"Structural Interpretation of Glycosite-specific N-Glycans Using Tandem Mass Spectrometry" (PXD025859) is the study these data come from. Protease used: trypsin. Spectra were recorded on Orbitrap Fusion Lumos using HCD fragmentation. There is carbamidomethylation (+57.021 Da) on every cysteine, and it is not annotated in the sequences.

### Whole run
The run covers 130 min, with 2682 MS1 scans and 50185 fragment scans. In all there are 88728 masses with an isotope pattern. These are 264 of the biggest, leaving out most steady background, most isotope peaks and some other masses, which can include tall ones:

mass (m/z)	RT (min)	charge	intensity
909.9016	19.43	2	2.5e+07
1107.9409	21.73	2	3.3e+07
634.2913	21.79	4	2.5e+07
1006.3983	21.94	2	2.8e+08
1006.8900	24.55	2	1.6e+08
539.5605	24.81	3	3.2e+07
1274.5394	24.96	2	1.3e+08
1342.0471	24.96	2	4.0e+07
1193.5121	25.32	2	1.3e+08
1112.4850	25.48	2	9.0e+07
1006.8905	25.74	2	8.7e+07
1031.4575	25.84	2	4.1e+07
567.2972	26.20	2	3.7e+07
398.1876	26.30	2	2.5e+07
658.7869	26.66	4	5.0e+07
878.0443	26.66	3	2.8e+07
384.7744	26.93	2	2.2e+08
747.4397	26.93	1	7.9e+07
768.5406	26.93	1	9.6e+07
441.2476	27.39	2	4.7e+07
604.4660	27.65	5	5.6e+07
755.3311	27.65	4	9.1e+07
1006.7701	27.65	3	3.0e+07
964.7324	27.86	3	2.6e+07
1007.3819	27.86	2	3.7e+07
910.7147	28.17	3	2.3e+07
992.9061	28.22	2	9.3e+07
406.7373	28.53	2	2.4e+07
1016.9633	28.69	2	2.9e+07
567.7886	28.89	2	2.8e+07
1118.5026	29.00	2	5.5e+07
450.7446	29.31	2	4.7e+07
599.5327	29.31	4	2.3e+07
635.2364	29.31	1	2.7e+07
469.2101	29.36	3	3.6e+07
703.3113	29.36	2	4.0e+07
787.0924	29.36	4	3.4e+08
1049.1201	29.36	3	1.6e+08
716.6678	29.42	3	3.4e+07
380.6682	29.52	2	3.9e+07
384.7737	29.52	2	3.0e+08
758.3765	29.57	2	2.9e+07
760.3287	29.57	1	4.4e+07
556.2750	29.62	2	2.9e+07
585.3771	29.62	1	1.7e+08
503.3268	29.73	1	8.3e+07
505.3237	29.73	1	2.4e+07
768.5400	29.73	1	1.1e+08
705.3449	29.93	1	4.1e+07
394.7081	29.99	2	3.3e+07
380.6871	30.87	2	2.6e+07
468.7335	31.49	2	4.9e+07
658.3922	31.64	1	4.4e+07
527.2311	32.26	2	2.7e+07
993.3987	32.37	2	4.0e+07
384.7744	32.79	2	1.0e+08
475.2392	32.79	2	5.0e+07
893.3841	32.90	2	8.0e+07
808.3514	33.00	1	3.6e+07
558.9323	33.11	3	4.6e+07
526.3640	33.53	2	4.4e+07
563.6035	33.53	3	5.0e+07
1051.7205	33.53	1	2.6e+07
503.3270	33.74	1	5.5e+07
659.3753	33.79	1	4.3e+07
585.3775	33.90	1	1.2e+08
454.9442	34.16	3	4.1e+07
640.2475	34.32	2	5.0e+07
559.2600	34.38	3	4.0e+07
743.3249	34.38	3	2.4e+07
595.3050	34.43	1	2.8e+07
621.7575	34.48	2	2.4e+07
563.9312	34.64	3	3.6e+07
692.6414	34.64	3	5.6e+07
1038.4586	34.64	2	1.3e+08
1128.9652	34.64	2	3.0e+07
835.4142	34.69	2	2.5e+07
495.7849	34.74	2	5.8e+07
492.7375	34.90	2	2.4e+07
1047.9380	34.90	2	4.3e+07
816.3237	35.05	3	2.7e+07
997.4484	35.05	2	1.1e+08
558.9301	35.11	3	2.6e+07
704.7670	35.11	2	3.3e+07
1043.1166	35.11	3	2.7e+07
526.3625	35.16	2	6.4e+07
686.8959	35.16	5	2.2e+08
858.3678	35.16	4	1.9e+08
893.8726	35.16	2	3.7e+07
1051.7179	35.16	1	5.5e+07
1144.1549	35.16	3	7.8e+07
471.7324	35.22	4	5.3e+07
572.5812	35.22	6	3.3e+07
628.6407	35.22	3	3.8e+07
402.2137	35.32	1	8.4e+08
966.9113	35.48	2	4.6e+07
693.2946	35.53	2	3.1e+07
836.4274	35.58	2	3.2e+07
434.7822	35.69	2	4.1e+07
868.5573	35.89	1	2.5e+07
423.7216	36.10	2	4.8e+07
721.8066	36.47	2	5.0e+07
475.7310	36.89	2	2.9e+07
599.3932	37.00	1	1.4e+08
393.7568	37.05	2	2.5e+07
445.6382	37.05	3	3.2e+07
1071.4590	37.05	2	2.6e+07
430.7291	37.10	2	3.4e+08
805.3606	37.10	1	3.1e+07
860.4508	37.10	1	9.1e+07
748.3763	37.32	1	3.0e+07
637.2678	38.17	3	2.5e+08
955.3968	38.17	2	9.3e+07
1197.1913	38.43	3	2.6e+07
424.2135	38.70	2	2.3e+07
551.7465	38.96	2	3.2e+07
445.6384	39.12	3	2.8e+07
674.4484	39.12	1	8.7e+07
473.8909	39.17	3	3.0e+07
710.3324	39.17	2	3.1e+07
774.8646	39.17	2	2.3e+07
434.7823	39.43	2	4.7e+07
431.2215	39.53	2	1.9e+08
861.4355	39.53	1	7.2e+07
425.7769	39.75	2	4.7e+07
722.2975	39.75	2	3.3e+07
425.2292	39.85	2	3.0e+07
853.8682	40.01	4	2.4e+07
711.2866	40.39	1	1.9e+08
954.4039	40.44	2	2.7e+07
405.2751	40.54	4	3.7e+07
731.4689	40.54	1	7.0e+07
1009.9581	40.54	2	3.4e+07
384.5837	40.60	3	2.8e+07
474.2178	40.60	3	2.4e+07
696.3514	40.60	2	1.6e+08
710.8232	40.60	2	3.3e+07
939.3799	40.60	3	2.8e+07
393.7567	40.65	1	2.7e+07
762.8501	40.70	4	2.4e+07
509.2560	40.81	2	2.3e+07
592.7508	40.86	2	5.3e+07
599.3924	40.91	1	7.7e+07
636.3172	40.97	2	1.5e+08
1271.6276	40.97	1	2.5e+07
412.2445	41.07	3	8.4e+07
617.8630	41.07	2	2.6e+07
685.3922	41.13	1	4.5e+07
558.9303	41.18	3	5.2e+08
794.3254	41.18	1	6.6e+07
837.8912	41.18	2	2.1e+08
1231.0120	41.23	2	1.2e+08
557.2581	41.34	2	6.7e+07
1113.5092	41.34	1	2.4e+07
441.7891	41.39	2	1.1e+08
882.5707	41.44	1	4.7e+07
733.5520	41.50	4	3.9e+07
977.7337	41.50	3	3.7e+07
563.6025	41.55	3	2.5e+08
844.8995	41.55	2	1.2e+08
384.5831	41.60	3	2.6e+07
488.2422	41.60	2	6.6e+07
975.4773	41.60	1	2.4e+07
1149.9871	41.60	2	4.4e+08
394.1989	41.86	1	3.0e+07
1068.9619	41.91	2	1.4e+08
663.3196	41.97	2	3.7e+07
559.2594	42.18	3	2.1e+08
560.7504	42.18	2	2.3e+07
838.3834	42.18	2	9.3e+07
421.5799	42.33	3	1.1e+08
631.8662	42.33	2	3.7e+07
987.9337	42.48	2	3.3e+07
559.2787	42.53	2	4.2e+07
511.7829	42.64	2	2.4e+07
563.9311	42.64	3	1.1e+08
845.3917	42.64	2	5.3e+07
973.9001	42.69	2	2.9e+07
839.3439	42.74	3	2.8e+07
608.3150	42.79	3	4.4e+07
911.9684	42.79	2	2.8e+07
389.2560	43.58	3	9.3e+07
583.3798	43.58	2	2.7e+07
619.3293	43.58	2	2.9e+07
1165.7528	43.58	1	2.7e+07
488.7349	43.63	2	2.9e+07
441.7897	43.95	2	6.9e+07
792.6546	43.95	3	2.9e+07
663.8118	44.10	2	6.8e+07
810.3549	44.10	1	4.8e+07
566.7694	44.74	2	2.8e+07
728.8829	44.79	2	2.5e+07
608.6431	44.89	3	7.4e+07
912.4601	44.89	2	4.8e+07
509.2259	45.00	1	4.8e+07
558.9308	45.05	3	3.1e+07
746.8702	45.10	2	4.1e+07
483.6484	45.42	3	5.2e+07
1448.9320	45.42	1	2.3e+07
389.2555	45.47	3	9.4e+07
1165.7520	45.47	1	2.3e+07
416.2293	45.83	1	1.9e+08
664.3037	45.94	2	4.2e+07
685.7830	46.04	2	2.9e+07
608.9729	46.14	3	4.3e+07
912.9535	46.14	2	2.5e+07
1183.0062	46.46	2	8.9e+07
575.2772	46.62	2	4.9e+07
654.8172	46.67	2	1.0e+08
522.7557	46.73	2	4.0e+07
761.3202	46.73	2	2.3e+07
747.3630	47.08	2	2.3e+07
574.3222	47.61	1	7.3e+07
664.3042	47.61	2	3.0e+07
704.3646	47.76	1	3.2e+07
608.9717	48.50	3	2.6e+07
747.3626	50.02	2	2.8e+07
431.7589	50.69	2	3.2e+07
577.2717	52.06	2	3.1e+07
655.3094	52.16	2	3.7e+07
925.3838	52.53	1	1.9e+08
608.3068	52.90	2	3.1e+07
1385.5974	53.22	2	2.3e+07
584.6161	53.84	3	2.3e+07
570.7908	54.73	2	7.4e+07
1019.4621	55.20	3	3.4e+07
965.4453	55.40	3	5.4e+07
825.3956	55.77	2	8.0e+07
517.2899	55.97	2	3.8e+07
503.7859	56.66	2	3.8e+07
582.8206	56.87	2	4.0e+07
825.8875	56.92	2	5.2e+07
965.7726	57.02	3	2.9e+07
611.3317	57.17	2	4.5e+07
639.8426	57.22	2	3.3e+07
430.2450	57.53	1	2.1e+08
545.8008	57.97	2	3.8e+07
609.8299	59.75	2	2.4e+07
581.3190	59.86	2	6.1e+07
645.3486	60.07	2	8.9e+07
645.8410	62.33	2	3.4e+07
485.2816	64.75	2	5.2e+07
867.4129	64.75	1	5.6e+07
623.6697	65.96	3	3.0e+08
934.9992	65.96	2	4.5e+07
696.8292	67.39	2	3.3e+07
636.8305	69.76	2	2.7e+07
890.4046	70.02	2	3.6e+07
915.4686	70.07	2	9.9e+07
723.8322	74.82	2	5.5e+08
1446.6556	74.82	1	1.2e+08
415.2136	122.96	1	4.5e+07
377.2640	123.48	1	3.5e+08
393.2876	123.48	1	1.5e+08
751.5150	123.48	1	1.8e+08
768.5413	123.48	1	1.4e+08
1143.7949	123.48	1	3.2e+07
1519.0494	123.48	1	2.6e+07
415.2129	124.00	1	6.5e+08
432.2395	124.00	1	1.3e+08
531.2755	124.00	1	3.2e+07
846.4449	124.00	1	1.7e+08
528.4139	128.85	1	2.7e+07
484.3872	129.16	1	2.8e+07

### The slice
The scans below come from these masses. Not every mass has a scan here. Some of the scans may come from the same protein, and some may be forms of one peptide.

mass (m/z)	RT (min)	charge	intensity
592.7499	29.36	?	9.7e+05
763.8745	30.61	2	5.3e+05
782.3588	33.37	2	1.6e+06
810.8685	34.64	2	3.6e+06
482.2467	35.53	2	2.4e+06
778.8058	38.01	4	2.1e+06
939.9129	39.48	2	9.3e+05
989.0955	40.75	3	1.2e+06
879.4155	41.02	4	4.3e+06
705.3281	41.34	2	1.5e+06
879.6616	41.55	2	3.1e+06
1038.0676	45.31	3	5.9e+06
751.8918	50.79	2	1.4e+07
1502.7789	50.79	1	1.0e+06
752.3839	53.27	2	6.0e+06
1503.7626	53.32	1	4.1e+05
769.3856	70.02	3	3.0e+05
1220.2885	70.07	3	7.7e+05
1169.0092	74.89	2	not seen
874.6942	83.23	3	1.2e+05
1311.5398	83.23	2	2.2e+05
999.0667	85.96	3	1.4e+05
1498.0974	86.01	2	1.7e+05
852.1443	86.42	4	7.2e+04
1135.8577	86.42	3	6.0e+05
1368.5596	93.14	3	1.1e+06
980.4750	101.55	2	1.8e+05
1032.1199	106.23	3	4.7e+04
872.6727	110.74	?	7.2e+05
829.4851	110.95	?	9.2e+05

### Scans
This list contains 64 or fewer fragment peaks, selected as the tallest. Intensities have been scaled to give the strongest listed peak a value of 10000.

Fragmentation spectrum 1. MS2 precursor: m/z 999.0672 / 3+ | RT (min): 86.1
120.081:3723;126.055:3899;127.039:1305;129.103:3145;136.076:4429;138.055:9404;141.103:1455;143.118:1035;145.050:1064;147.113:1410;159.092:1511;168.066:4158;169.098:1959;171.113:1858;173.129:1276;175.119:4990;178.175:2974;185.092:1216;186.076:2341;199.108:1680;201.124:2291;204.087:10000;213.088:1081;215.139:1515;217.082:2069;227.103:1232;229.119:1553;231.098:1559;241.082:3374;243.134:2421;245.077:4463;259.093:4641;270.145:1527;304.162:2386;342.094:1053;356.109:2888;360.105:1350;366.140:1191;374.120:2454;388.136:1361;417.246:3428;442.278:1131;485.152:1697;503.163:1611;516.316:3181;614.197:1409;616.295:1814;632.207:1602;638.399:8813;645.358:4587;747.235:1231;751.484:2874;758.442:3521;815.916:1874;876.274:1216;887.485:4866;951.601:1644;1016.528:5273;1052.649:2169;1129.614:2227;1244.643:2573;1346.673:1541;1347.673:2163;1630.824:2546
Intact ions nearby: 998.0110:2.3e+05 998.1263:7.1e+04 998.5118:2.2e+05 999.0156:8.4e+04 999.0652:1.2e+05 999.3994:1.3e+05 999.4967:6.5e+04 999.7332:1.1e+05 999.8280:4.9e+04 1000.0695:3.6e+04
Possible peptides:
1) EEDEEDEEEEEDDEDLEELEVLER [99%]
Source protein: Reticulon-4 (Rtn4, Q99P72)
Fragment matches: {"175.119": "y1", "231.098": "a2", "241.082": "b2-H2O", "259.093": "b2", "304.162": "y2", "342.094": "internal EDD-H2O", "356.109": "b3-H2O", "360.105": "internal EDD", "374.120": "b3", "388.136": "internal EEE", "417.246": "y3", "485.152": "b4-H2O", "503.163": "b4", "516.316": "y4", "614.197": "b5-H2O", "632.207": "b5", "645.358": "y5", "747.235": "b6", "758.442": "y6", "876.274": "b7", "887.485": "y7", "1016.528": "y8", "1129.614": "y9", "1244.643": "y10"}

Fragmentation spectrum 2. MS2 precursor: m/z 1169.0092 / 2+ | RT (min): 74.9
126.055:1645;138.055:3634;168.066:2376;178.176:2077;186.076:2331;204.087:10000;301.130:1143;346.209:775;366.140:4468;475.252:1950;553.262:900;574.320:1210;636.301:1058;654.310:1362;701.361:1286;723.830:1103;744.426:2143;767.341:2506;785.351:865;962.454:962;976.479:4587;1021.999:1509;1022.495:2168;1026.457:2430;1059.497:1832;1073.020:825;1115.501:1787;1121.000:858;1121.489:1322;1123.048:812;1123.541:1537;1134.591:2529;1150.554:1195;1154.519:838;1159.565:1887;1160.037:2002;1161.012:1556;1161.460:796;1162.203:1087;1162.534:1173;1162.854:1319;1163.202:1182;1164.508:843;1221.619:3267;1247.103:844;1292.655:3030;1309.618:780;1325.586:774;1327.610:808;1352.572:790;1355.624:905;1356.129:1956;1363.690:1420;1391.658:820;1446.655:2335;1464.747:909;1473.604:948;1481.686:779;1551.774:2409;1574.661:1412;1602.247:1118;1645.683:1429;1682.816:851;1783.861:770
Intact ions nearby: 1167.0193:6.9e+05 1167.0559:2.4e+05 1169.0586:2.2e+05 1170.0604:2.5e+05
Possible peptides:
1) TQYEAVATSNMQ[Deamidated]ETEEWYR [35%]
2) TQYEAVATSN[Deamidated]MQETEEWYR [15%]
Source protein: Glial fibrillary acidic protein (Gfap, P03995), if the peptide is right
Fragment matches (top candidate): {"1325.586": "b12", "1473.604": "y11", "1574.661": "y12", "1645.683": "y13"}

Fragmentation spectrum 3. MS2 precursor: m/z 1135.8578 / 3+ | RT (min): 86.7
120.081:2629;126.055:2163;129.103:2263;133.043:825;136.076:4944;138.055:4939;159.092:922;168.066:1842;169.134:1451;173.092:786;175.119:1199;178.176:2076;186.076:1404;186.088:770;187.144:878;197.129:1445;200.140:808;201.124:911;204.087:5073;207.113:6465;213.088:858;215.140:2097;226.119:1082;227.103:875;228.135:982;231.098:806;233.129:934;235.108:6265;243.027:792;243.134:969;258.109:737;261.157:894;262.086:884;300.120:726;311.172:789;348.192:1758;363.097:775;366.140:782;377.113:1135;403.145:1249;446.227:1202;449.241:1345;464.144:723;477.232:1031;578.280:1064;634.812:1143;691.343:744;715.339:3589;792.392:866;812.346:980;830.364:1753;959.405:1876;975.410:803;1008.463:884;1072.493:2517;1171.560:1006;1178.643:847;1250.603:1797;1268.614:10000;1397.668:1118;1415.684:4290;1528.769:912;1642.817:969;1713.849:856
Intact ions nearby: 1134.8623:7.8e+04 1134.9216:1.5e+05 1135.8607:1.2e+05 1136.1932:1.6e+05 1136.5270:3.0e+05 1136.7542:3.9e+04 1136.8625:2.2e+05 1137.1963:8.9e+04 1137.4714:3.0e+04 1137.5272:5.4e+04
Possible peptides:
1) AYITCDSFSSATESTAANIFPVLEDHTSENK [99%]
Source protein: Reticulon-4 (Rtn4, Q99P72)
Fragment matches: {"120.081": "F immonium", "129.103": "y1-H2O", "133.043": "C(cam) immonium", "136.076": "Y immonium", "169.134": "internal PV-CO", "173.092": "internal AT", "186.088": "internal AN", "187.144": "internal IT-CO", "197.129": "internal PV", "200.140": "internal NI-CO", "207.113": "a2", "213.088": "internal TE-H2O", "215.140": "internal IT", "228.135": "internal NI", "231.098": "internal TE", "235.108": "b2", "243.134": "internal LE", "261.157": "y2", "262.086": "internal TC", "348.192": "b3", "363.097": "internal CDS", "377.113": "internal TCD", "449.241": "b4", "464.144": "internal TCDS", "477.232": "y4", "578.280": "y5", "634.812": "y11²⁺", "691.343": "internal PVLEDH", "715.339": "y6", "830.364": "y7", "959.405": "y8", "1072.493": "y9", "1171.560": "y10", "1250.603": "y11-H2O", "1268.614": "y11", "1397.668": "y12-H2O", "1415.684": "y12", "1528.769": "y13", "1642.817": "y14", "1713.849": "y15"}

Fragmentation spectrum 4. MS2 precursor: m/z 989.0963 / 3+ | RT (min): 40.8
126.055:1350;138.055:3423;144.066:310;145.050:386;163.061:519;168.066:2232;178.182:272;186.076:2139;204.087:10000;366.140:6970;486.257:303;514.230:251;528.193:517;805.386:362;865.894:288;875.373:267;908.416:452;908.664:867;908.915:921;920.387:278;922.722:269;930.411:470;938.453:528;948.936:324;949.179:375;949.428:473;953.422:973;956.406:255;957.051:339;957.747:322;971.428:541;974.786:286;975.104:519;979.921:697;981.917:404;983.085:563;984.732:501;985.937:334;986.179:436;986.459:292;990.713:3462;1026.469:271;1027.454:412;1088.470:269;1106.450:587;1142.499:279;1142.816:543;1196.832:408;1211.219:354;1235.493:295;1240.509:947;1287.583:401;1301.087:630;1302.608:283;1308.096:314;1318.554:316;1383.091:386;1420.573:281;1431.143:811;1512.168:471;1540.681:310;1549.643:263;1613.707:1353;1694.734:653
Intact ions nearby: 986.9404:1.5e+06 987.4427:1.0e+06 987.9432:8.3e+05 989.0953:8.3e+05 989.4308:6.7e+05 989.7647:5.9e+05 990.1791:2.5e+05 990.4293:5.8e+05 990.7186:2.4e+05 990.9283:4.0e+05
Possible peptides:
1) VTEGVTEEEDKEAQGQEGEEAEEGEEK [90%]
Source protein: Neurofilament heavy polypeptide (Nefh, P19246)
Fragment matches: {"486.257": "b5", "865.894": "b16²⁺", "920.387": "y8", "930.411": "b17²⁺", "983.085": "parent-H2O³⁺", "1106.450": "y10", "1235.493": "y11", "1240.509": "y22²⁺", "1318.554": "y24²⁺", "1420.573": "y13"}

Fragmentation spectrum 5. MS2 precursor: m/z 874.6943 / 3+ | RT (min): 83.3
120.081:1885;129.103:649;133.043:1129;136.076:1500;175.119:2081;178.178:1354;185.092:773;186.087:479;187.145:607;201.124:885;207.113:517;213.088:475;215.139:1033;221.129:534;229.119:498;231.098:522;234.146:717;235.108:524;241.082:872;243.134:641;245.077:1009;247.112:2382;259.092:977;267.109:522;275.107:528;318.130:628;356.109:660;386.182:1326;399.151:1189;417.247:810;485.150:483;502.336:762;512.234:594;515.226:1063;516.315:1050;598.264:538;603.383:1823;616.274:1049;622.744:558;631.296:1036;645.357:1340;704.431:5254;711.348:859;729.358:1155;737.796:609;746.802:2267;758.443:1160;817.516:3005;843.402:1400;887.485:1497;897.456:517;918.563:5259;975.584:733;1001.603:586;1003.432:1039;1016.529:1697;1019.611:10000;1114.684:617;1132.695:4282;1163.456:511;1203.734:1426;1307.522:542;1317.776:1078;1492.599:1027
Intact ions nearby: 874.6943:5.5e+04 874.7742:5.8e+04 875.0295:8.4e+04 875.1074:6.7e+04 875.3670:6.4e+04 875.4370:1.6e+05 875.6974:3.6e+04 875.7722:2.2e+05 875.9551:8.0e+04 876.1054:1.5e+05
Against scan 1, this peptide measures about 373.12 Da lighter. Recurring here: scan 1's b2, y1, y3, y4, y5, y6, y7 and y8.
Possible peptides:
1) EEDEEEEEDDEDLEELEVLER [90%]
Source protein: Reticulon-4 (Rtn4, Q99P72)
Fragment matches: {"175.119": "y1", "231.098": "a2", "241.082": "b2-H2O", "259.092": "b2", "356.109": "b3-H2O", "417.247": "y3", "485.150": "b4-H2O", "516.315": "y4", "645.357": "y5", "758.443": "y6", "887.485": "y7", "1016.529": "y8"}

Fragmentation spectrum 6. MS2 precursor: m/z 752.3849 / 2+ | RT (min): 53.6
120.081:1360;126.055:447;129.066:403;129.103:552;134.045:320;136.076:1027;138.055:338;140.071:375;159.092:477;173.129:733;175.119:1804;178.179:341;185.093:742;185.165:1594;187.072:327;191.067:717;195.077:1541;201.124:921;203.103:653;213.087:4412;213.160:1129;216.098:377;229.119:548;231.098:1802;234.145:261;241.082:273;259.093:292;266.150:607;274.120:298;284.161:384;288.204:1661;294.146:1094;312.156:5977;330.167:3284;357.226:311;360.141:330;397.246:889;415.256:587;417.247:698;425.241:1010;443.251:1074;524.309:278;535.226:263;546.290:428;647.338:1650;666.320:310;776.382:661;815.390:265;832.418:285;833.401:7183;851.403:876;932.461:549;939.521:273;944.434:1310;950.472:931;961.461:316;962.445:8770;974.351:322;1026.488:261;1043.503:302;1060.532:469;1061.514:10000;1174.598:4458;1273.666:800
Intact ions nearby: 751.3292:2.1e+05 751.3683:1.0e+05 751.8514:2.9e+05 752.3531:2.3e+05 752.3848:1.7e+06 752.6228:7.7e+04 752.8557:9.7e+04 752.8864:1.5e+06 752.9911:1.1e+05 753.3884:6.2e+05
Possible peptides:
1) ETVIVEGQ[Deamidated]TEEIR [99%]
Source protein: Neurofilament heavy polypeptide (Nefh, P19246)
Fragment matches: {"173.129": "internal TV-CO", "175.119": "y1", "185.165": "internal VI-CO", "187.072": "internal EG", "201.124": "internal TV", "203.103": "a2", "213.087": "b2-H2O", "213.160": "internal VI", "229.119": "internal VE", "231.098": "b2", "241.082": "internal EE-H2O", "259.093": "internal EE", "288.204": "y2", "312.156": "b3-H2O", "330.167": "b3", "360.141": "internal Q[Deamidated]TE", "415.256": "a4", "417.247": "y3", "425.241": "b4-H2O", "443.251": "b4", "524.309": "b5-H2O", "546.290": "y4", "647.338": "y5", "776.382": "y6", "815.390": "y7-H2O", "833.401": "y7", "944.434": "y8-H2O", "962.445": "y8", "1043.503": "y9-H2O", "1061.514": "y9", "1174.598": "y10", "1273.666": "y11"}

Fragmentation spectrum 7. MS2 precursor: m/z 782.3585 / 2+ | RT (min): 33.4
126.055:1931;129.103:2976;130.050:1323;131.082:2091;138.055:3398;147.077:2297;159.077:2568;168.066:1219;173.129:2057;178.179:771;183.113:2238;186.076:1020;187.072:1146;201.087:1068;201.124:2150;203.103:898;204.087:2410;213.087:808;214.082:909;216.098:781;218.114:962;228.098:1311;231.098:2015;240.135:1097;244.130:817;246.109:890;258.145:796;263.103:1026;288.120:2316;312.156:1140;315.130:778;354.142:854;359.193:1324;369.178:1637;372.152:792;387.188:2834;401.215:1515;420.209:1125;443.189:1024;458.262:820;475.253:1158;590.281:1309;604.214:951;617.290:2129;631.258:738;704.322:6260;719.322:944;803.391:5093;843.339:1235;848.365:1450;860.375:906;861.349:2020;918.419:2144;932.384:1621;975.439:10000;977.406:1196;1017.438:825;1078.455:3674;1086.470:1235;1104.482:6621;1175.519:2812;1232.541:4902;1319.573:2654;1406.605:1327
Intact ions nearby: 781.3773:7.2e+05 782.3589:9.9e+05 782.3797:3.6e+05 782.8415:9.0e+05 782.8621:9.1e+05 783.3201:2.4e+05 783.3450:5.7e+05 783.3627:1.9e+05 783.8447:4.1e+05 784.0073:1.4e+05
Possible peptides:
1) VTEGVTEEEDKEAQ [99%]
Source protein: Neurofilament heavy polypeptide (Nefh, P19246)
Fragment matches: {"130.050": "y1-NH3", "147.077": "y1", "173.129": "a2", "183.113": "b2-H2O", "201.087": "y2-NH3", "201.124": "b2", "218.114": "y2", "240.135": "internal GVT-H2O", "258.145": "internal GVT", "288.120": "internal TEG", "312.156": "b3-H2O", "359.193": "a4", "369.178": "b4-H2O", "387.188": "b4", "475.253": "y4", "590.281": "y5", "719.322": "y6", "848.365": "y7", "977.406": "y8", "1078.455": "y9"}

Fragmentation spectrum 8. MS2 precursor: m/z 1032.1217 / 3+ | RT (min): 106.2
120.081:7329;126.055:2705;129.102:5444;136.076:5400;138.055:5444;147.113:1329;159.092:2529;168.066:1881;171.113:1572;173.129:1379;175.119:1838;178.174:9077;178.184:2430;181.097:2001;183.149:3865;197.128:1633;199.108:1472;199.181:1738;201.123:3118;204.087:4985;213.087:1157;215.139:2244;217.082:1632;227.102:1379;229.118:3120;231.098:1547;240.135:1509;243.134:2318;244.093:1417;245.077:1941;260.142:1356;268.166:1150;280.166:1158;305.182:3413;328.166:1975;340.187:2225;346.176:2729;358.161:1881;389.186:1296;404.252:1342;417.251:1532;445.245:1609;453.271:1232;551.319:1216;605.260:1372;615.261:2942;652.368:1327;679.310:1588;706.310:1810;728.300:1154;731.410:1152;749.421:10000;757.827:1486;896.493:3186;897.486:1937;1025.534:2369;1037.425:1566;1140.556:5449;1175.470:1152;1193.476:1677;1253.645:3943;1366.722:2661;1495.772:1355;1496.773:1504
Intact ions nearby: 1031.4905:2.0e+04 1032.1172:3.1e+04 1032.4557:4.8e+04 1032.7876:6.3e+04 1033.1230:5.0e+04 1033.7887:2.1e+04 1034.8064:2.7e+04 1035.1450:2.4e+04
Possible peptides:
1) MKESETFS[Phospho]DSS[Phospho]PIEIIDEFPTFVSAK [65%]
2) MKESETFSDS[Phospho]S[Phospho]PIEIIDEFPTFVSAK [15%]
3) MKESETFS[Phospho]DS[Phospho]SPIEIIDEFPTFVSAK [15%]
Source protein: Reticulon-4 (Rtn4, Q99P72)
Fragment matches (top candidate): {"120.081": "F immonium", "129.102": "y1-H2O", "147.113": "y1", "201.123": "y2-NH3", "260.142": "b2", "305.182": "y3", "328.166": "internal FPT-H2O", "340.187": "internal PIE", "346.176": "internal FPT", "358.161": "internal IDE", "389.186": "b3", "404.252": "y4", "445.245": "internal PTFV", "453.271": "internal PIEI", "551.319": "y5", "605.260": "b5", "652.368": "y6", "706.310": "b6", "731.410": "y7-H2O", "749.421": "y7", "896.493": "y8", "1025.534": "y9", "1037.425": "b9-H3PO4", "1140.556": "y10", "1253.645": "y11", "1366.722": "y12", "1495.772": "y13", "1496.773": "y13+i"}

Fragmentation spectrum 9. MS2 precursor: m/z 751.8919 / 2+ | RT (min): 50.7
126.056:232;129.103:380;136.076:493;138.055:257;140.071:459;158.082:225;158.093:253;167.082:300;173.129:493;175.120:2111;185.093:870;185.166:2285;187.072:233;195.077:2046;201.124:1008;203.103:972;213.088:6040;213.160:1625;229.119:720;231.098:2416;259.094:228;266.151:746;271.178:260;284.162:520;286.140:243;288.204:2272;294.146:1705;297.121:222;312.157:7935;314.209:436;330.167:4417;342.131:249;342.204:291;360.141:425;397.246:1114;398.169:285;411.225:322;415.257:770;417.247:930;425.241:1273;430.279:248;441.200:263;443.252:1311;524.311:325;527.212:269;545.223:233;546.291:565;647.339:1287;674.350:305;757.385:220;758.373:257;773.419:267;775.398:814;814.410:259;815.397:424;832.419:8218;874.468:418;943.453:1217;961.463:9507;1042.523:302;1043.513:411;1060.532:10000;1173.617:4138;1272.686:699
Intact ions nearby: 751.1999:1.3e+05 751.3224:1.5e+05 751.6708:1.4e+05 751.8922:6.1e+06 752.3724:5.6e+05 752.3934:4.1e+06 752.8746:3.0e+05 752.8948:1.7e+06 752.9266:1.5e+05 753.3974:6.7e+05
Relative to scan 6, this peptide measures about 0.99 Da lighter. The peaks in common include that scan's b2, b3, b4, y1, y2, y3, y4 and y5. Moved by the same mass: scan 6's y6 to 775.398, y7 to 832.419, y8 to 961.463, y9 to 1060.532, y10 to 1173.617.
Possible peptides:
1) ETVIVEGQTEEIR [99%]
Source protein: Neurofilament heavy polypeptide (Nefh, P19246)
Fragment matches: {"158.093": "y1-NH3", "173.129": "internal TV-CO", "175.120": "y1", "185.166": "internal VI-CO", "187.072": "internal EG", "201.124": "internal TV", "203.103": "a2", "213.088": "b2-H2O", "213.160": "internal VI", "229.119": "internal VE", "231.098": "b2", "259.094": "internal EE", "271.178": "y2-NH3", "286.140": "internal VEG", "288.204": "y2", "312.157": "b3-H2O", "314.209": "internal TVI", "330.167": "b3", "342.131": "internal TEE-H2O", "342.204": "internal IVE", "360.141": "internal TEE", "415.257": "a4", "417.247": "y3", "425.241": "b4-H2O", "443.252": "b4", "524.311": "b5-H2O", "546.291": "y4", "647.339": "y5", "757.385": "y6-H2O", "758.373": "y6-NH3", "775.398": "y6", "814.410": "y7-H2O", "815.397": "y7-NH3", "832.419": "y7", "943.453": "y8-H2O", "961.463": "y8", "1042.523": "y9-H2O", "1043.513": "y9-NH3", "1060.532": "y9", "1173.617": "y10", "1272.686": "y11"}

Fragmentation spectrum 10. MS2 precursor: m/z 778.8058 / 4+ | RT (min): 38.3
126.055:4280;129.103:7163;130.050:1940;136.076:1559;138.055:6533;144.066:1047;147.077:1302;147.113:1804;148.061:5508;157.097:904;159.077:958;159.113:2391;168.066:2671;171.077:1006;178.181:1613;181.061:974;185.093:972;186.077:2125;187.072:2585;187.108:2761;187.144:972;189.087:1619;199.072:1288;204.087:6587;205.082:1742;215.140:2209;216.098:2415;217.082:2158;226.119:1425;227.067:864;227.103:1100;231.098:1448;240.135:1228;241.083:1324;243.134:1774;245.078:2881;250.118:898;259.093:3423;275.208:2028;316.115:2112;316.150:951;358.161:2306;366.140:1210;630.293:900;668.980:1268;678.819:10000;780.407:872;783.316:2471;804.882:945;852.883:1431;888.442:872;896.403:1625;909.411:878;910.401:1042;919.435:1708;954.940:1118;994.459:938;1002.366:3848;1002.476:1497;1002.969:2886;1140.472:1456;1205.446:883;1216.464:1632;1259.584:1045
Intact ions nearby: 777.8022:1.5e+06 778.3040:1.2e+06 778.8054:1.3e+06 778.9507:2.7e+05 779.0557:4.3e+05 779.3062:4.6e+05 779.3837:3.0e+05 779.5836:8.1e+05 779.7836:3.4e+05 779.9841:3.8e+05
Possible peptides:
1) EEEEEGEKEEEEEGQEEEEEEDEGVK via the M+1 peak [55%]
2) EEEEGQEEEEEEDEGAKSDQAEEGGSEK [5%]
Source protein: Neurofilament medium polypeptide (Nefm, P08553), if the peptide is right
Fragment matches (top candidate): {"129.103": "y1-H2O", "147.113": "y1", "231.098": "a2", "241.083": "b2-H2O", "259.093": "b2", "1140.472": "y19²⁺"}

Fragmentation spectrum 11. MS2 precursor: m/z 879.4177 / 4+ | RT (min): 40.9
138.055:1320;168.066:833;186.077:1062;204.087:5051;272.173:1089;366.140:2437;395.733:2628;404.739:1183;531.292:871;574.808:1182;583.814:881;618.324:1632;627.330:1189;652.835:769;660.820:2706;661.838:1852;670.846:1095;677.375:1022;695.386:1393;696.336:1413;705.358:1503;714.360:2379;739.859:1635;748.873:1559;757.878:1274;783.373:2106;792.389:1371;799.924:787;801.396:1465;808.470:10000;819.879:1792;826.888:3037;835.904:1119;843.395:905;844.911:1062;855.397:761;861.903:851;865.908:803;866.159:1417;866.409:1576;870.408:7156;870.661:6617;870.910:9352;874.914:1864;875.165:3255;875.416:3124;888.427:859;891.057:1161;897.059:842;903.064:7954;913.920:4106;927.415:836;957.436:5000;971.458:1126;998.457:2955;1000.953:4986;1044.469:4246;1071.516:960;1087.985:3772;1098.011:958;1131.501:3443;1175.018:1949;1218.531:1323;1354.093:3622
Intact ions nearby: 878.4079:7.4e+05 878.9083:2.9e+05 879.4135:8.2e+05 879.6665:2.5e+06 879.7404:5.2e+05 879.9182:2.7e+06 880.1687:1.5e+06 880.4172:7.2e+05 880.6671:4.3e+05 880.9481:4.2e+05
Possible peptides: no reliable match

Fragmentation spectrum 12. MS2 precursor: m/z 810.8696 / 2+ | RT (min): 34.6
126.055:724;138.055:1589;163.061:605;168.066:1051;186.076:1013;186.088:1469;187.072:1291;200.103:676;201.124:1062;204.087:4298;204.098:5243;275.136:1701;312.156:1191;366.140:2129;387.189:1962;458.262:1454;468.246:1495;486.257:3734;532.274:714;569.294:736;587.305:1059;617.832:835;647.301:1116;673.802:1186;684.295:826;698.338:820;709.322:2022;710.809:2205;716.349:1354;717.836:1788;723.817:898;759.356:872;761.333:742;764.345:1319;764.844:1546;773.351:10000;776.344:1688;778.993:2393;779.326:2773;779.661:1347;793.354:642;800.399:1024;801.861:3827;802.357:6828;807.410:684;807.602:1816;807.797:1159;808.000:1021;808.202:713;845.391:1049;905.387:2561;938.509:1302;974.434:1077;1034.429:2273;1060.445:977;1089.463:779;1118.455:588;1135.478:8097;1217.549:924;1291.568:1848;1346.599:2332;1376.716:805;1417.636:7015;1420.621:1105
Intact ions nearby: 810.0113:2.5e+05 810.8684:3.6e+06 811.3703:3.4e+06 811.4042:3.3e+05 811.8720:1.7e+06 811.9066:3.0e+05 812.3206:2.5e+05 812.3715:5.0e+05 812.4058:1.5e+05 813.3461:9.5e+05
Against scan 7, the neutral mass is about 57.02 Da heavier. Recurring here: scan 7's b2 and b4. Moved by the same mass: that scan's y1 to 204.098 (y2 here), y2 to 275.136 (y3 here), y4 to 532.274 (y5 here), y5 to 647.301 (y6 here), y6 to 776.344 (y7 here).
Possible peptides:
1) VTEGVTEEEDKEAQG [99%]
Source protein: Neurofilament heavy polypeptide (Nefh, P19246)
Fragment matches: {"186.088": "y2-H2O", "187.072": "y2-NH3", "200.103": "internal AQ", "201.124": "b2", "204.098": "y2", "275.136": "y3", "312.156": "b3-H2O", "387.189": "b4", "458.262": "a5", "468.246": "b5-H2O", "486.257": "b5", "532.274": "y5", "569.294": "b6-H2O", "587.305": "b6", "647.301": "y6", "673.802": "b12²⁺", "698.338": "b7-H2O", "709.322": "b13²⁺", "710.809": "y13²⁺", "716.349": "b7", "761.333": "y14²⁺", "764.345": "b14-H2O²⁺", "764.844": "b14-NH3²⁺", "773.351": "b14²⁺", "776.344": "y7", "801.861": "parent-H2O²⁺", "802.357": "parent-NH3²⁺", "845.391": "b8", "905.387": "y8", "974.434": "b9", "1034.429": "y9", "1089.463": "b10", "1118.455": "y10-NH3", "1135.478": "y10", "1217.549": "b11", "1291.568": "y12", "1346.599": "b12", "1417.636": "b13", "1420.621": "y13"}

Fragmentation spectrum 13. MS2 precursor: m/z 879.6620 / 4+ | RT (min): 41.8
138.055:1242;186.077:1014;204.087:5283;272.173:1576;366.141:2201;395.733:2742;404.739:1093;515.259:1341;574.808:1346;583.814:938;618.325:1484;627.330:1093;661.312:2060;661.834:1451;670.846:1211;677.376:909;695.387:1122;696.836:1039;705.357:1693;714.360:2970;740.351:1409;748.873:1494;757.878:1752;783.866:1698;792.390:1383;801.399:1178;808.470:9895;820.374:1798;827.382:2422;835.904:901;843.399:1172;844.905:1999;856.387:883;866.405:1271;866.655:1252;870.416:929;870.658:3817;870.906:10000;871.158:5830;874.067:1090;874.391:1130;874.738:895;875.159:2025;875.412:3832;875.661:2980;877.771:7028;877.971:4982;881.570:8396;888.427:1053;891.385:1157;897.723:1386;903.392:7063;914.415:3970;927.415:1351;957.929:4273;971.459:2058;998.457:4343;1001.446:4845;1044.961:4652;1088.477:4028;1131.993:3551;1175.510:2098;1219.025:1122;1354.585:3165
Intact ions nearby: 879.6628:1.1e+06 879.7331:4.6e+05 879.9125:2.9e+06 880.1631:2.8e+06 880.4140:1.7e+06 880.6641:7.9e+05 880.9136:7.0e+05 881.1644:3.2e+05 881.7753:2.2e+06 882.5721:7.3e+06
Possible peptides:
1) FSPIQ[Deamidated]ESRDLEPDYSTYMTSSSTSSLGGITTR via the M+1 peak [35%]
2) FSPIQESRDLEPDYSTYMTSSSTSSLGGITTR via the M+2 peak [20%]
Source protein: Protein piccolo (PCLO, Q9PU36, Gallus gallus), if the peptide is right
Fragment matches (top candidate): {"574.808": "y12-H2O²⁺", "583.814": "y12²⁺", "618.325": "y13-H2O²⁺", "627.330": "y13²⁺", "866.405": "y17-H2O²⁺", "874.391": "b15-H2O²⁺", "875.159": "parent-NH3⁴⁺", "875.412": "y17²⁺"}

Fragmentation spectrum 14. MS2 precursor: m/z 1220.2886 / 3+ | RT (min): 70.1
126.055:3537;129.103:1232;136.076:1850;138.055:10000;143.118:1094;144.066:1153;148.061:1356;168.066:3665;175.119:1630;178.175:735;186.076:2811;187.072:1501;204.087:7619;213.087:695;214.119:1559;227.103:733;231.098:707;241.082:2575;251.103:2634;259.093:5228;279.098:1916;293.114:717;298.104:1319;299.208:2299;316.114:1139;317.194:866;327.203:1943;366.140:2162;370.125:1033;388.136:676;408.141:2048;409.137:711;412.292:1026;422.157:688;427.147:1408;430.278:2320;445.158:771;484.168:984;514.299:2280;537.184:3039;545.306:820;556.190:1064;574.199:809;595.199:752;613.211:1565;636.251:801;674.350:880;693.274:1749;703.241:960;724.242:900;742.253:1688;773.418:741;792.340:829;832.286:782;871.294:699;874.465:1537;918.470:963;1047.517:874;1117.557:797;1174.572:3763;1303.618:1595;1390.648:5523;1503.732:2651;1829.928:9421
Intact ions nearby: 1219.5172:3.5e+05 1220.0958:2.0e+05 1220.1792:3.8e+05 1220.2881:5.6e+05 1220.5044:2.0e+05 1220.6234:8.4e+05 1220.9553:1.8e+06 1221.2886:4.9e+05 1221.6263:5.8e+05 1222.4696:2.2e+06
Possible peptides:
1) VIM[Oxidation]VTGDHPITAKAIAKGVGIIS[Phospho]DGNETVEDIAAR via the M+1 peak [50%]
2) VIM[Oxidation]VT[Phospho]GDHPITAKAIAKGVGIISDGNETVEDIAAR via the M+1 peak [25%]
3) VIM[Oxidation]VTGDHPIT[Phospho]AKAIAKGVGIISDGNETVEDIAAR via the M+1 peak [10%]
Source protein: Sodium/potassium-transporting ATPase subunit alpha-1 (ATP1A1, P09572, Gallus gallus)
Fragment matches (top candidate): {"175.119": "y1", "317.194": "y3", "430.278": "y4", "545.306": "y5", "674.350": "y6", "773.418": "y7", "874.465": "y8", "1117.557": "y10", "1174.572": "y11"}

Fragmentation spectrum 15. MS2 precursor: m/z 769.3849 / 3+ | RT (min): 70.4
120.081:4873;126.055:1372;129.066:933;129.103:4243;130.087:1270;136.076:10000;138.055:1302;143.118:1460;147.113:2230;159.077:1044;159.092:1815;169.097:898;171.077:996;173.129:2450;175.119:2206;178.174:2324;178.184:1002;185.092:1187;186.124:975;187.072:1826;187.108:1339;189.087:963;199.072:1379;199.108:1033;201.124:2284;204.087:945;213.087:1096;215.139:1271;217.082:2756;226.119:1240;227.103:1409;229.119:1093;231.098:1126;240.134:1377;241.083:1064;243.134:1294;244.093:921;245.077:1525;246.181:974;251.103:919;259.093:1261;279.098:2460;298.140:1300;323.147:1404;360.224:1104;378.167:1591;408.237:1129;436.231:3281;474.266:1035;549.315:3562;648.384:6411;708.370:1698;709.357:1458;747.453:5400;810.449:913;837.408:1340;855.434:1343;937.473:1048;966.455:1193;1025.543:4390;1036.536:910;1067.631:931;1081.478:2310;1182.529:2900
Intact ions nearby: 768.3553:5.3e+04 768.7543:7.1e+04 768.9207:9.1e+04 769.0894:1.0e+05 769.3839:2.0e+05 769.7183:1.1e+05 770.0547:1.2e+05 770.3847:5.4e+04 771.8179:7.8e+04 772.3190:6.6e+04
Possible peptides:
1) GAHGIIVVYDVTDQ[Deamidated]ESFNNVK [99%]
Source protein: Ras-related protein Rab-1A (Rab1a, P62821)
Fragment matches: {"120.081": "F immonium", "129.066": "b2", "129.103": "y1-H2O", "130.087": "y1-NH3", "136.076": "Y immonium", "147.113": "y1", "173.129": "internal VT-CO", "189.087": "internal TD-CO", "199.072": "internal TD-H2O", "201.124": "internal VT", "217.082": "internal TD", "231.098": "internal Q[Deamidated]E-CO", "241.083": "internal Q[Deamidated]E-H2O", "245.077": "internal DQ[Deamidated]", "246.181": "y2", "251.103": "internal YD-CO", "259.093": "internal Q[Deamidated]E", "279.098": "internal YD", "323.147": "b4", "360.224": "y3", "378.167": "internal VYD", "408.237": "a5", "436.231": "b5", "474.266": "y4", "549.315": "b6", "648.384": "b7", "708.370": "y6", "747.453": "b8", "837.408": "y7", "966.455": "y8", "1025.543": "b10", "1081.478": "y9", "1182.529": "y10"}

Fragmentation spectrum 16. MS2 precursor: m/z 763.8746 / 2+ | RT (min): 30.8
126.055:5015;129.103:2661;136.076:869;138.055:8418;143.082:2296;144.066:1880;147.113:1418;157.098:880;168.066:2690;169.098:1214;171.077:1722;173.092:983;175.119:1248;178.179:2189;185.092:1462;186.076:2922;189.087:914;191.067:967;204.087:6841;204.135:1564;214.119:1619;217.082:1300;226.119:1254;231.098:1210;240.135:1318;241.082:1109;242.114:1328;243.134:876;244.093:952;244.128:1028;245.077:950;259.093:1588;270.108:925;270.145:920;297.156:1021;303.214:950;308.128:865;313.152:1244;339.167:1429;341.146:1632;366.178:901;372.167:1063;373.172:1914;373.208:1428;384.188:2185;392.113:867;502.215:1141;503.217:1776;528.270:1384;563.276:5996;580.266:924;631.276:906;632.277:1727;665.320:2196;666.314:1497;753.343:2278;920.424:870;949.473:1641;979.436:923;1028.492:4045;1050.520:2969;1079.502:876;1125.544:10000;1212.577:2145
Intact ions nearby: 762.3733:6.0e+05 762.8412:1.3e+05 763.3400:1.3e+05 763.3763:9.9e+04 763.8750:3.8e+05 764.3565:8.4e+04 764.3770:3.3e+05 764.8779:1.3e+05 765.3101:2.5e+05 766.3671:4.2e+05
Possible peptides:
1) AAATSPPAEEAASPEK [90%]
Source protein: Neurofilament heavy polypeptide (Nefh, P19246)
Fragment matches: {"129.103": "y1-H2O", "143.082": "b2", "147.113": "y1", "214.119": "b3", "226.119": "internal AAT-H2O", "244.128": "internal AAT", "297.156": "b4-H2O", "373.208": "y3", "384.188": "b5-H2O", "563.276": "y11²⁺", "1028.492": "y10", "1125.544": "y11", "1212.577": "y12"}

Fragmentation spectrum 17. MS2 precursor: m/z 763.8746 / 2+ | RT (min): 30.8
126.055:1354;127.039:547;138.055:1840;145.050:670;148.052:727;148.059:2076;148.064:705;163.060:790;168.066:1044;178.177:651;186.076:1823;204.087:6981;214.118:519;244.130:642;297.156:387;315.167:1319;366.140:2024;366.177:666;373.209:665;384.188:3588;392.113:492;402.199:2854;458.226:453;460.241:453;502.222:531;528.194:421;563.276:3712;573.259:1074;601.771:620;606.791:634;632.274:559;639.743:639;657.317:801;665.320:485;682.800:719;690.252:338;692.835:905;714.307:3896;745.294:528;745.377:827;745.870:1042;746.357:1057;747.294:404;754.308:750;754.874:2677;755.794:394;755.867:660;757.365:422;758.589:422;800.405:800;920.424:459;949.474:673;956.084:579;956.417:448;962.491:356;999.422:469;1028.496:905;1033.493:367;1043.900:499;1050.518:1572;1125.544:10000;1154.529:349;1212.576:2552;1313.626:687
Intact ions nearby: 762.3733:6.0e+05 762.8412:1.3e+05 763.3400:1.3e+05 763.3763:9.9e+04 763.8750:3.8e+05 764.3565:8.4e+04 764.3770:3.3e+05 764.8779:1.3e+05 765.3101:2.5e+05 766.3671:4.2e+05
The same precursor as scan 16 and at about the same time. Shared peaks include scan 16's b3, y3, y10, y11, y11²⁺ and y12.
Possible peptides:
1) AAATSPPAEEAASPEK [90%]
Source protein: Neurofilament heavy polypeptide (Nefh, P19246)
Fragment matches: {"214.118": "b3", "244.130": "internal AAT", "297.156": "b4-H2O", "315.167": "b4", "373.209": "y3", "384.188": "b5-H2O", "402.199": "b5", "460.241": "y4", "563.276": "y11²⁺", "606.791": "y12²⁺", "657.317": "y13²⁺", "692.835": "y14²⁺", "754.874": "parent-H2O²⁺", "1028.496": "y10", "1125.544": "y11", "1154.529": "b13", "1212.576": "y12", "1313.626": "y13"}

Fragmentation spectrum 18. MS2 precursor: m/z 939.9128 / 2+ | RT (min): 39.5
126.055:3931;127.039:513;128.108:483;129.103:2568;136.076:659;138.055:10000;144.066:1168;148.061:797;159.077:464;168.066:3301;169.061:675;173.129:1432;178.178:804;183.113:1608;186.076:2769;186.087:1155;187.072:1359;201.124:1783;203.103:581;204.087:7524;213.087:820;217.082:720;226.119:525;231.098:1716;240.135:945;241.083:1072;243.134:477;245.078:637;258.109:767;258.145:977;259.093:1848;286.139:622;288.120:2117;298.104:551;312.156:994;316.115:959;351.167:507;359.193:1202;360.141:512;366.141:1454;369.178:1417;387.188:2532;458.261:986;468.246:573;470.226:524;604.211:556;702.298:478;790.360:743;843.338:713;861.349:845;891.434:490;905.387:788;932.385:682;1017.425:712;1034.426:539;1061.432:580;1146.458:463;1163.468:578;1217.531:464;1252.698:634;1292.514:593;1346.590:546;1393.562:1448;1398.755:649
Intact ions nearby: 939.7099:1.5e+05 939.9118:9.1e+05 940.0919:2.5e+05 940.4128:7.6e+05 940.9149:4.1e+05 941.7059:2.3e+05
Possible peptides:
1) ETEAEAEGEEAEAKEEK [25%]
Source protein: Neurofilament medium polypeptide (NEFM, P07197, Homo sapiens), if the peptide is right
Fragment matches: {"129.103": "y1-H2O", "203.103": "a2", "213.087": "b2-H2O", "231.098": "b2", "258.145": "y2-H2O", "360.141": "b3", "387.188": "y3-H2O", "1146.458": "b11"}

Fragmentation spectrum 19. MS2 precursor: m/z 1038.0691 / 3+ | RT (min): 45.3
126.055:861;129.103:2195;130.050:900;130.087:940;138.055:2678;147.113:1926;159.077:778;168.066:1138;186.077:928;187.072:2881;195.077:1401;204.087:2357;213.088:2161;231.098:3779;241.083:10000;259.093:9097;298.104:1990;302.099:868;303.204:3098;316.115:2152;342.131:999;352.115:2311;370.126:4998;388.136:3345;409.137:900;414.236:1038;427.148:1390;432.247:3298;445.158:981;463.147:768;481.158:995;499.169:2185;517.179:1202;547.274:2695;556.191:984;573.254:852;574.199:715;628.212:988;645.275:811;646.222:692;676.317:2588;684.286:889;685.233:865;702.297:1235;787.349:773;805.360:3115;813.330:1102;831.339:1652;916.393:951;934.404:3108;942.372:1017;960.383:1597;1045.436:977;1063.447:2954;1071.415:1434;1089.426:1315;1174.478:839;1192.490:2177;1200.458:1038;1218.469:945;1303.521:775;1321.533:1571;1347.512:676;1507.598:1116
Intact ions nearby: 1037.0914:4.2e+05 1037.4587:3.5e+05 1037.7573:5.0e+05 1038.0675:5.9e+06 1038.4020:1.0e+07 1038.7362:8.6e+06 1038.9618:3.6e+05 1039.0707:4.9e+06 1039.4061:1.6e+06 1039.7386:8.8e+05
Possible peptides:
1) EEEEEGEKEEEEEGQEEEEEEDEGVK via the M+1 peak [90%]
Source protein: Neurofilament medium polypeptide (Nefm, P08553)
Fragment matches: {"129.103": "y1-H2O", "130.087": "y1-NH3", "147.113": "y1", "159.077": "internal EG-CO", "187.072": "internal EG", "231.098": "a2", "241.083": "b2-H2O", "259.093": "b2", "298.104": "internal EEG-H2O", "302.099": "internal DEG", "303.204": "y3", "316.115": "internal EEG", "370.126": "b3-H2O", "388.136": "b3", "414.236": "y4-H2O", "432.247": "y4", "445.158": "internal EEEG", "499.169": "b4-H2O", "517.179": "b4", "547.274": "y5", "628.212": "b5-H2O", "646.222": "b5", "676.317": "y6", "685.233": "b6-H2O", "787.349": "y7-H2O", "805.360": "y7", "916.393": "y8-H2O", "934.404": "y8", "942.372": "b8-H2O", "960.383": "b8", "1045.436": "y9-H2O", "1063.447": "y9", "1071.415": "b9-H2O", "1089.426": "b9", "1174.478": "y10-H2O", "1192.490": "y10", "1200.458": "b10-H2O", "1218.469": "b10", "1303.521": "y11-H2O", "1321.533": "y11", "1347.512": "b11"}

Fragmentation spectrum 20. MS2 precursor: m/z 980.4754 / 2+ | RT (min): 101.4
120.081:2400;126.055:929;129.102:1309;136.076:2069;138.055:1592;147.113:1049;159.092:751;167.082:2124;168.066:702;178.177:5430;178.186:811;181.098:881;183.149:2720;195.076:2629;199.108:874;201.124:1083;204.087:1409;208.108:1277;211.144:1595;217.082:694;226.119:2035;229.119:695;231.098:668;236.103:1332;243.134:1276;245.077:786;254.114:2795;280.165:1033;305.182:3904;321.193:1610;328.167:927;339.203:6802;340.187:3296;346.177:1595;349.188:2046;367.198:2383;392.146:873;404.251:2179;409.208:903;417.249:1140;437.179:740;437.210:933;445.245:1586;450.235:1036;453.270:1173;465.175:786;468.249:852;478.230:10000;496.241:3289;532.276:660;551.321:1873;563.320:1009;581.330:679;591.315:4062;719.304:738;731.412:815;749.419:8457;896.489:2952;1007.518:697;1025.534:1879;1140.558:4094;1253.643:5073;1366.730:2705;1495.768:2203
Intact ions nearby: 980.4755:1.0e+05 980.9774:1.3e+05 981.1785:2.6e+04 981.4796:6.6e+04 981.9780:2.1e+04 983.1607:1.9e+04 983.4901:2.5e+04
Possible peptides:
1) SS[Phospho]PIEIIDEFPTFVSAK [80%]
2) S[Phospho]SPIEIIDEFPTFVSAK [15%]
Source protein: Reticulon-4 (Rtn4, Q99P72)
Fragment matches (top candidate): {"120.081": "F immonium", "129.102": "y1-H2O", "147.113": "y1", "201.124": "y2-NH3", "254.114": "b3-H3PO4", "305.182": "y3", "328.167": "internal FPT-H2O", "340.187": "internal PIE", "346.177": "internal FPT", "367.198": "b4-H3PO4", "392.146": "internal DEF", "404.251": "y4", "437.179": "a4", "445.245": "internal PTFV", "453.270": "internal PIEI", "465.175": "b4", "496.241": "b5-H3PO4", "532.276": "internal PTFVS", "551.321": "y5", "731.412": "y7-H2O", "749.419": "y7", "896.489": "y8", "1007.518": "y9-H2O", "1025.534": "y9", "1140.558": "y10", "1253.643": "y11", "1366.730": "y12", "1495.768": "y13"}

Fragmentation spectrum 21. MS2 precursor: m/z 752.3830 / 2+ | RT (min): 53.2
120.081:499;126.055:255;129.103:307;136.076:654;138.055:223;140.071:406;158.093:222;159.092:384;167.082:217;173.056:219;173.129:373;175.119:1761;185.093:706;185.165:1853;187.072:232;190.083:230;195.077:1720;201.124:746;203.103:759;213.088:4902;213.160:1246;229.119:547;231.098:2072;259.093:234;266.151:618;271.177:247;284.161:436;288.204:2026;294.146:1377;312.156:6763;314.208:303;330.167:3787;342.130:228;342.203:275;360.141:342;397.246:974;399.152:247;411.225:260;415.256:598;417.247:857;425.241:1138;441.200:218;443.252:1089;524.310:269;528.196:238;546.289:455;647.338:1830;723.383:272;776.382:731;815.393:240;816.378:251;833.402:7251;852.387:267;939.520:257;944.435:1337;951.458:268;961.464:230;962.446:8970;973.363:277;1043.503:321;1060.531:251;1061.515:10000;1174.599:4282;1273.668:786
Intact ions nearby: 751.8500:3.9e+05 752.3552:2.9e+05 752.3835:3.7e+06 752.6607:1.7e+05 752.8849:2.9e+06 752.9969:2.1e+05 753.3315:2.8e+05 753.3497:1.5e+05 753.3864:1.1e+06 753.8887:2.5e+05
The same precursor as scan 6 and at about the same time. The peaks in common include that scan's y4, y5, y6, y7, y8, y9, y10 and y11.
Possible peptides:
1) ETVIVEGQ[Deamidated]TEEIR [99%]
Source protein: Neurofilament heavy polypeptide (Nefh, P19246)
Fragment matches: {"158.093": "y1-NH3", "173.129": "internal TV-CO", "175.119": "y1", "185.165": "internal VI-CO", "187.072": "internal EG", "201.124": "internal TV", "203.103": "a2", "213.088": "b2-H2O", "213.160": "internal VI", "229.119": "internal VE", "231.098": "b2", "259.093": "internal EE", "271.177": "y2-NH3", "288.204": "y2", "312.156": "b3-H2O", "314.208": "internal TVI", "330.167": "b3", "342.130": "internal Q[Deamidated]TE-H2O", "342.203": "internal IVE", "360.141": "internal Q[Deamidated]TE", "415.256": "a4", "417.247": "y3", "425.241": "b4-H2O", "443.252": "b4", "524.310": "b5-H2O", "546.289": "y4", "647.338": "y5", "776.382": "y6", "815.393": "y7-H2O", "816.378": "y7-NH3", "833.402": "y7", "944.435": "y8-H2O", "962.446": "y8", "1043.503": "y9-H2O", "1061.515": "y9", "1174.599": "y10", "1273.668": "y11"}

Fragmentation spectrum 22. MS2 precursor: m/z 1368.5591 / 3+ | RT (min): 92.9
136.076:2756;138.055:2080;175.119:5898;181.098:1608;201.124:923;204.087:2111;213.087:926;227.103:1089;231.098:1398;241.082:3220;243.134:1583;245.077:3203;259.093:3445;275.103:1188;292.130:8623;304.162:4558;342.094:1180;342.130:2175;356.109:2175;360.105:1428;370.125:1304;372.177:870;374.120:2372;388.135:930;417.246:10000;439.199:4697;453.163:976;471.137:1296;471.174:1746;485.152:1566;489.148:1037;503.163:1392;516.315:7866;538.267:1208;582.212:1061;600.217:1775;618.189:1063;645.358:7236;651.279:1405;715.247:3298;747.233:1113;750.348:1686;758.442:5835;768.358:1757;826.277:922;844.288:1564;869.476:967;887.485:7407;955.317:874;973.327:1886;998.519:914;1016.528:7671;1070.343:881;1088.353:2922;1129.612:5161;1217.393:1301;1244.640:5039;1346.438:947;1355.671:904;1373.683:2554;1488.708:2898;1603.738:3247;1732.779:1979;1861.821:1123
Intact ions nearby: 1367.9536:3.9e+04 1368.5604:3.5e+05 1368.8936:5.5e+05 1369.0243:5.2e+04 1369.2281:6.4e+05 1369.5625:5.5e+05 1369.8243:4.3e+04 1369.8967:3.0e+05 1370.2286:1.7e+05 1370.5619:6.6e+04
Relative to scan 1, the neutral mass is about 1108.48 Da heavier. The peaks in common include that scan's y3, y4, y5, y6, y7, y8, y9 and y10.
Possible peptides:
1) YQFVTEPEDEEDEEDEEEEEDDEDLEELEVLER [99%]
Source protein: Reticulon-4 (Rtn4, Q99P72)
Fragment matches: {"136.076": "Y immonium", "175.119": "y1", "201.124": "internal VT", "213.087": "internal TE-H2O", "227.103": "internal EP", "231.098": "internal TE", "241.082": "internal EE-H2O", "243.134": "internal LE", "245.077": "internal ED", "259.093": "internal EE", "275.103": "b2-NH3", "292.130": "b2", "304.162": "y2", "342.094": "internal EDD-H2O", "342.130": "internal PED", "356.109": "internal EDE-H2O", "360.105": "internal EDD", "370.125": "internal EEE-H2O", "372.177": "internal LEE", "374.120": "internal EDE", "388.135": "internal EEE", "417.246": "y3", "439.199": "b3", "471.174": "internal EPED", "489.148": "internal DEED", "503.163": "internal EDEE", "516.315": "y4", "538.267": "b4", "600.217": "internal PEDEE", "645.358": "y5", "715.247": "internal PEDEED", "750.348": "b6-H2O", "758.442": "y6", "768.358": "b6", "869.476": "y7-H2O", "887.485": "y7", "998.519": "y8-H2O", "1016.528": "y8", "1129.612": "y9", "1244.640": "y10", "1355.671": "y11-H2O", "1373.683": "y11", "1488.708": "y12", "1603.738": "y13", "1732.779": "y14", "1861.821": "y15"}

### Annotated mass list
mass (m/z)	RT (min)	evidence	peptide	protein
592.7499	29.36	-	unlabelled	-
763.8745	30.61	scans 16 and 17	AAATSPPAEEAASPEK	Nefh
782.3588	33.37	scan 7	VTEGVTEEEDKEAQ	Nefh
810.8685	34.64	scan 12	VTEGVTEEEDKEAQG	Nefh
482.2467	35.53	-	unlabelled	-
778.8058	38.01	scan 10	EEEEEGEKEEEEEGQEEEEEEDEGVK via the M+1 peak (uncertain)	Nefm, if the peptide is right
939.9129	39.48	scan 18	ETEAEAEGEEAEAKEEK (only a guess)	NEFM, if the peptide is right
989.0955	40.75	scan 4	VTEGVTEEEDKEAQGQEGEEAEEGEEK	Nefh
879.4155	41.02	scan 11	unlabelled	-
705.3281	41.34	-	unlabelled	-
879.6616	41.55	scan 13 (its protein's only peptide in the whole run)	FSPIQ[Deamidated]ESRDLEPDYSTYMTSSSTSSLGGITTR via the M+1 peak (only a guess)	PCLO, if the peptide is right (rests on one peptide)
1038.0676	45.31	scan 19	EEEEEGEKEEEEEGQEEEEEEDEGVK via the M+1 peak	Nefm
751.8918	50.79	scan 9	ETVIVEGQTEEIR	Nefh
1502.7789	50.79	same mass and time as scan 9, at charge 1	ETVIVEGQTEEIR	Nefh
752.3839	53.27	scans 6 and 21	ETVIVEGQ[Deamidated]TEEIR	Nefh
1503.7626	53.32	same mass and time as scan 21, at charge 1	ETVIVEGQ[Deamidated]TEEIR	Nefh
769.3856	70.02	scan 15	GAHGIIVVYDVTDQ[Deamidated]ESFNNVK	Rab1a
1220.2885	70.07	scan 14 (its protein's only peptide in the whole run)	VIM[Oxidation]VTGDHPITAKAIAKGVGIIS[Phospho]DGNETVEDIAAR via the M+1 peak (site uncertain)	ATP1A1 (rests on one peptide)
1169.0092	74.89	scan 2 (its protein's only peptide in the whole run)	TQYEAVATSNMQ[Deamidated]ETEEWYR (only a guess)	Gfap, if the peptide is right (rests on one peptide)
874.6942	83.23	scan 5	EEDEEEEEDDEDLEELEVLER	Rtn4
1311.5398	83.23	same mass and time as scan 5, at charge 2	EEDEEEEEDDEDLEELEVLER	Rtn4
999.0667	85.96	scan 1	EEDEEDEEEEEDDEDLEELEVLER	Rtn4
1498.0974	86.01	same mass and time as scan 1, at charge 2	EEDEEDEEEEEDDEDLEELEVLER	Rtn4
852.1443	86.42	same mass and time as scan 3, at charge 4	AYITCDSFSSATESTAANIFPVLEDHTSENK	Rtn4
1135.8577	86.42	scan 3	AYITCDSFSSATESTAANIFPVLEDHTSENK	Rtn4
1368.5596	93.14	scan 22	YQFVTEPEDEEDEEDEEEEEDDEDLEELEVLER	Rtn4
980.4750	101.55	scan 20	SS[Phospho]PIEIIDEFPTFVSAK (site uncertain)	Rtn4
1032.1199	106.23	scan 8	MKESETFS[Phospho]DSS[Phospho]PIEIIDEFPTFVSAK (site uncertain)	Rtn4
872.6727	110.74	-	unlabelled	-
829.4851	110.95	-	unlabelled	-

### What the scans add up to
- Scans 1, 3, 5, 8, 20 and 22: 6 peptides of Reticulon-4 (Rtn4, Q99P72). These scans cover residues 26-58, 440-470 and 829-854 of its 1162 residues.
- Scans 4, 6, 7, 9, 12, 16, 17 and 21: 5 peptides of Neurofilament heavy polypeptide (Nefh, P19246). These scans cover residues 451-490 and 496-511 of its 1090 residues.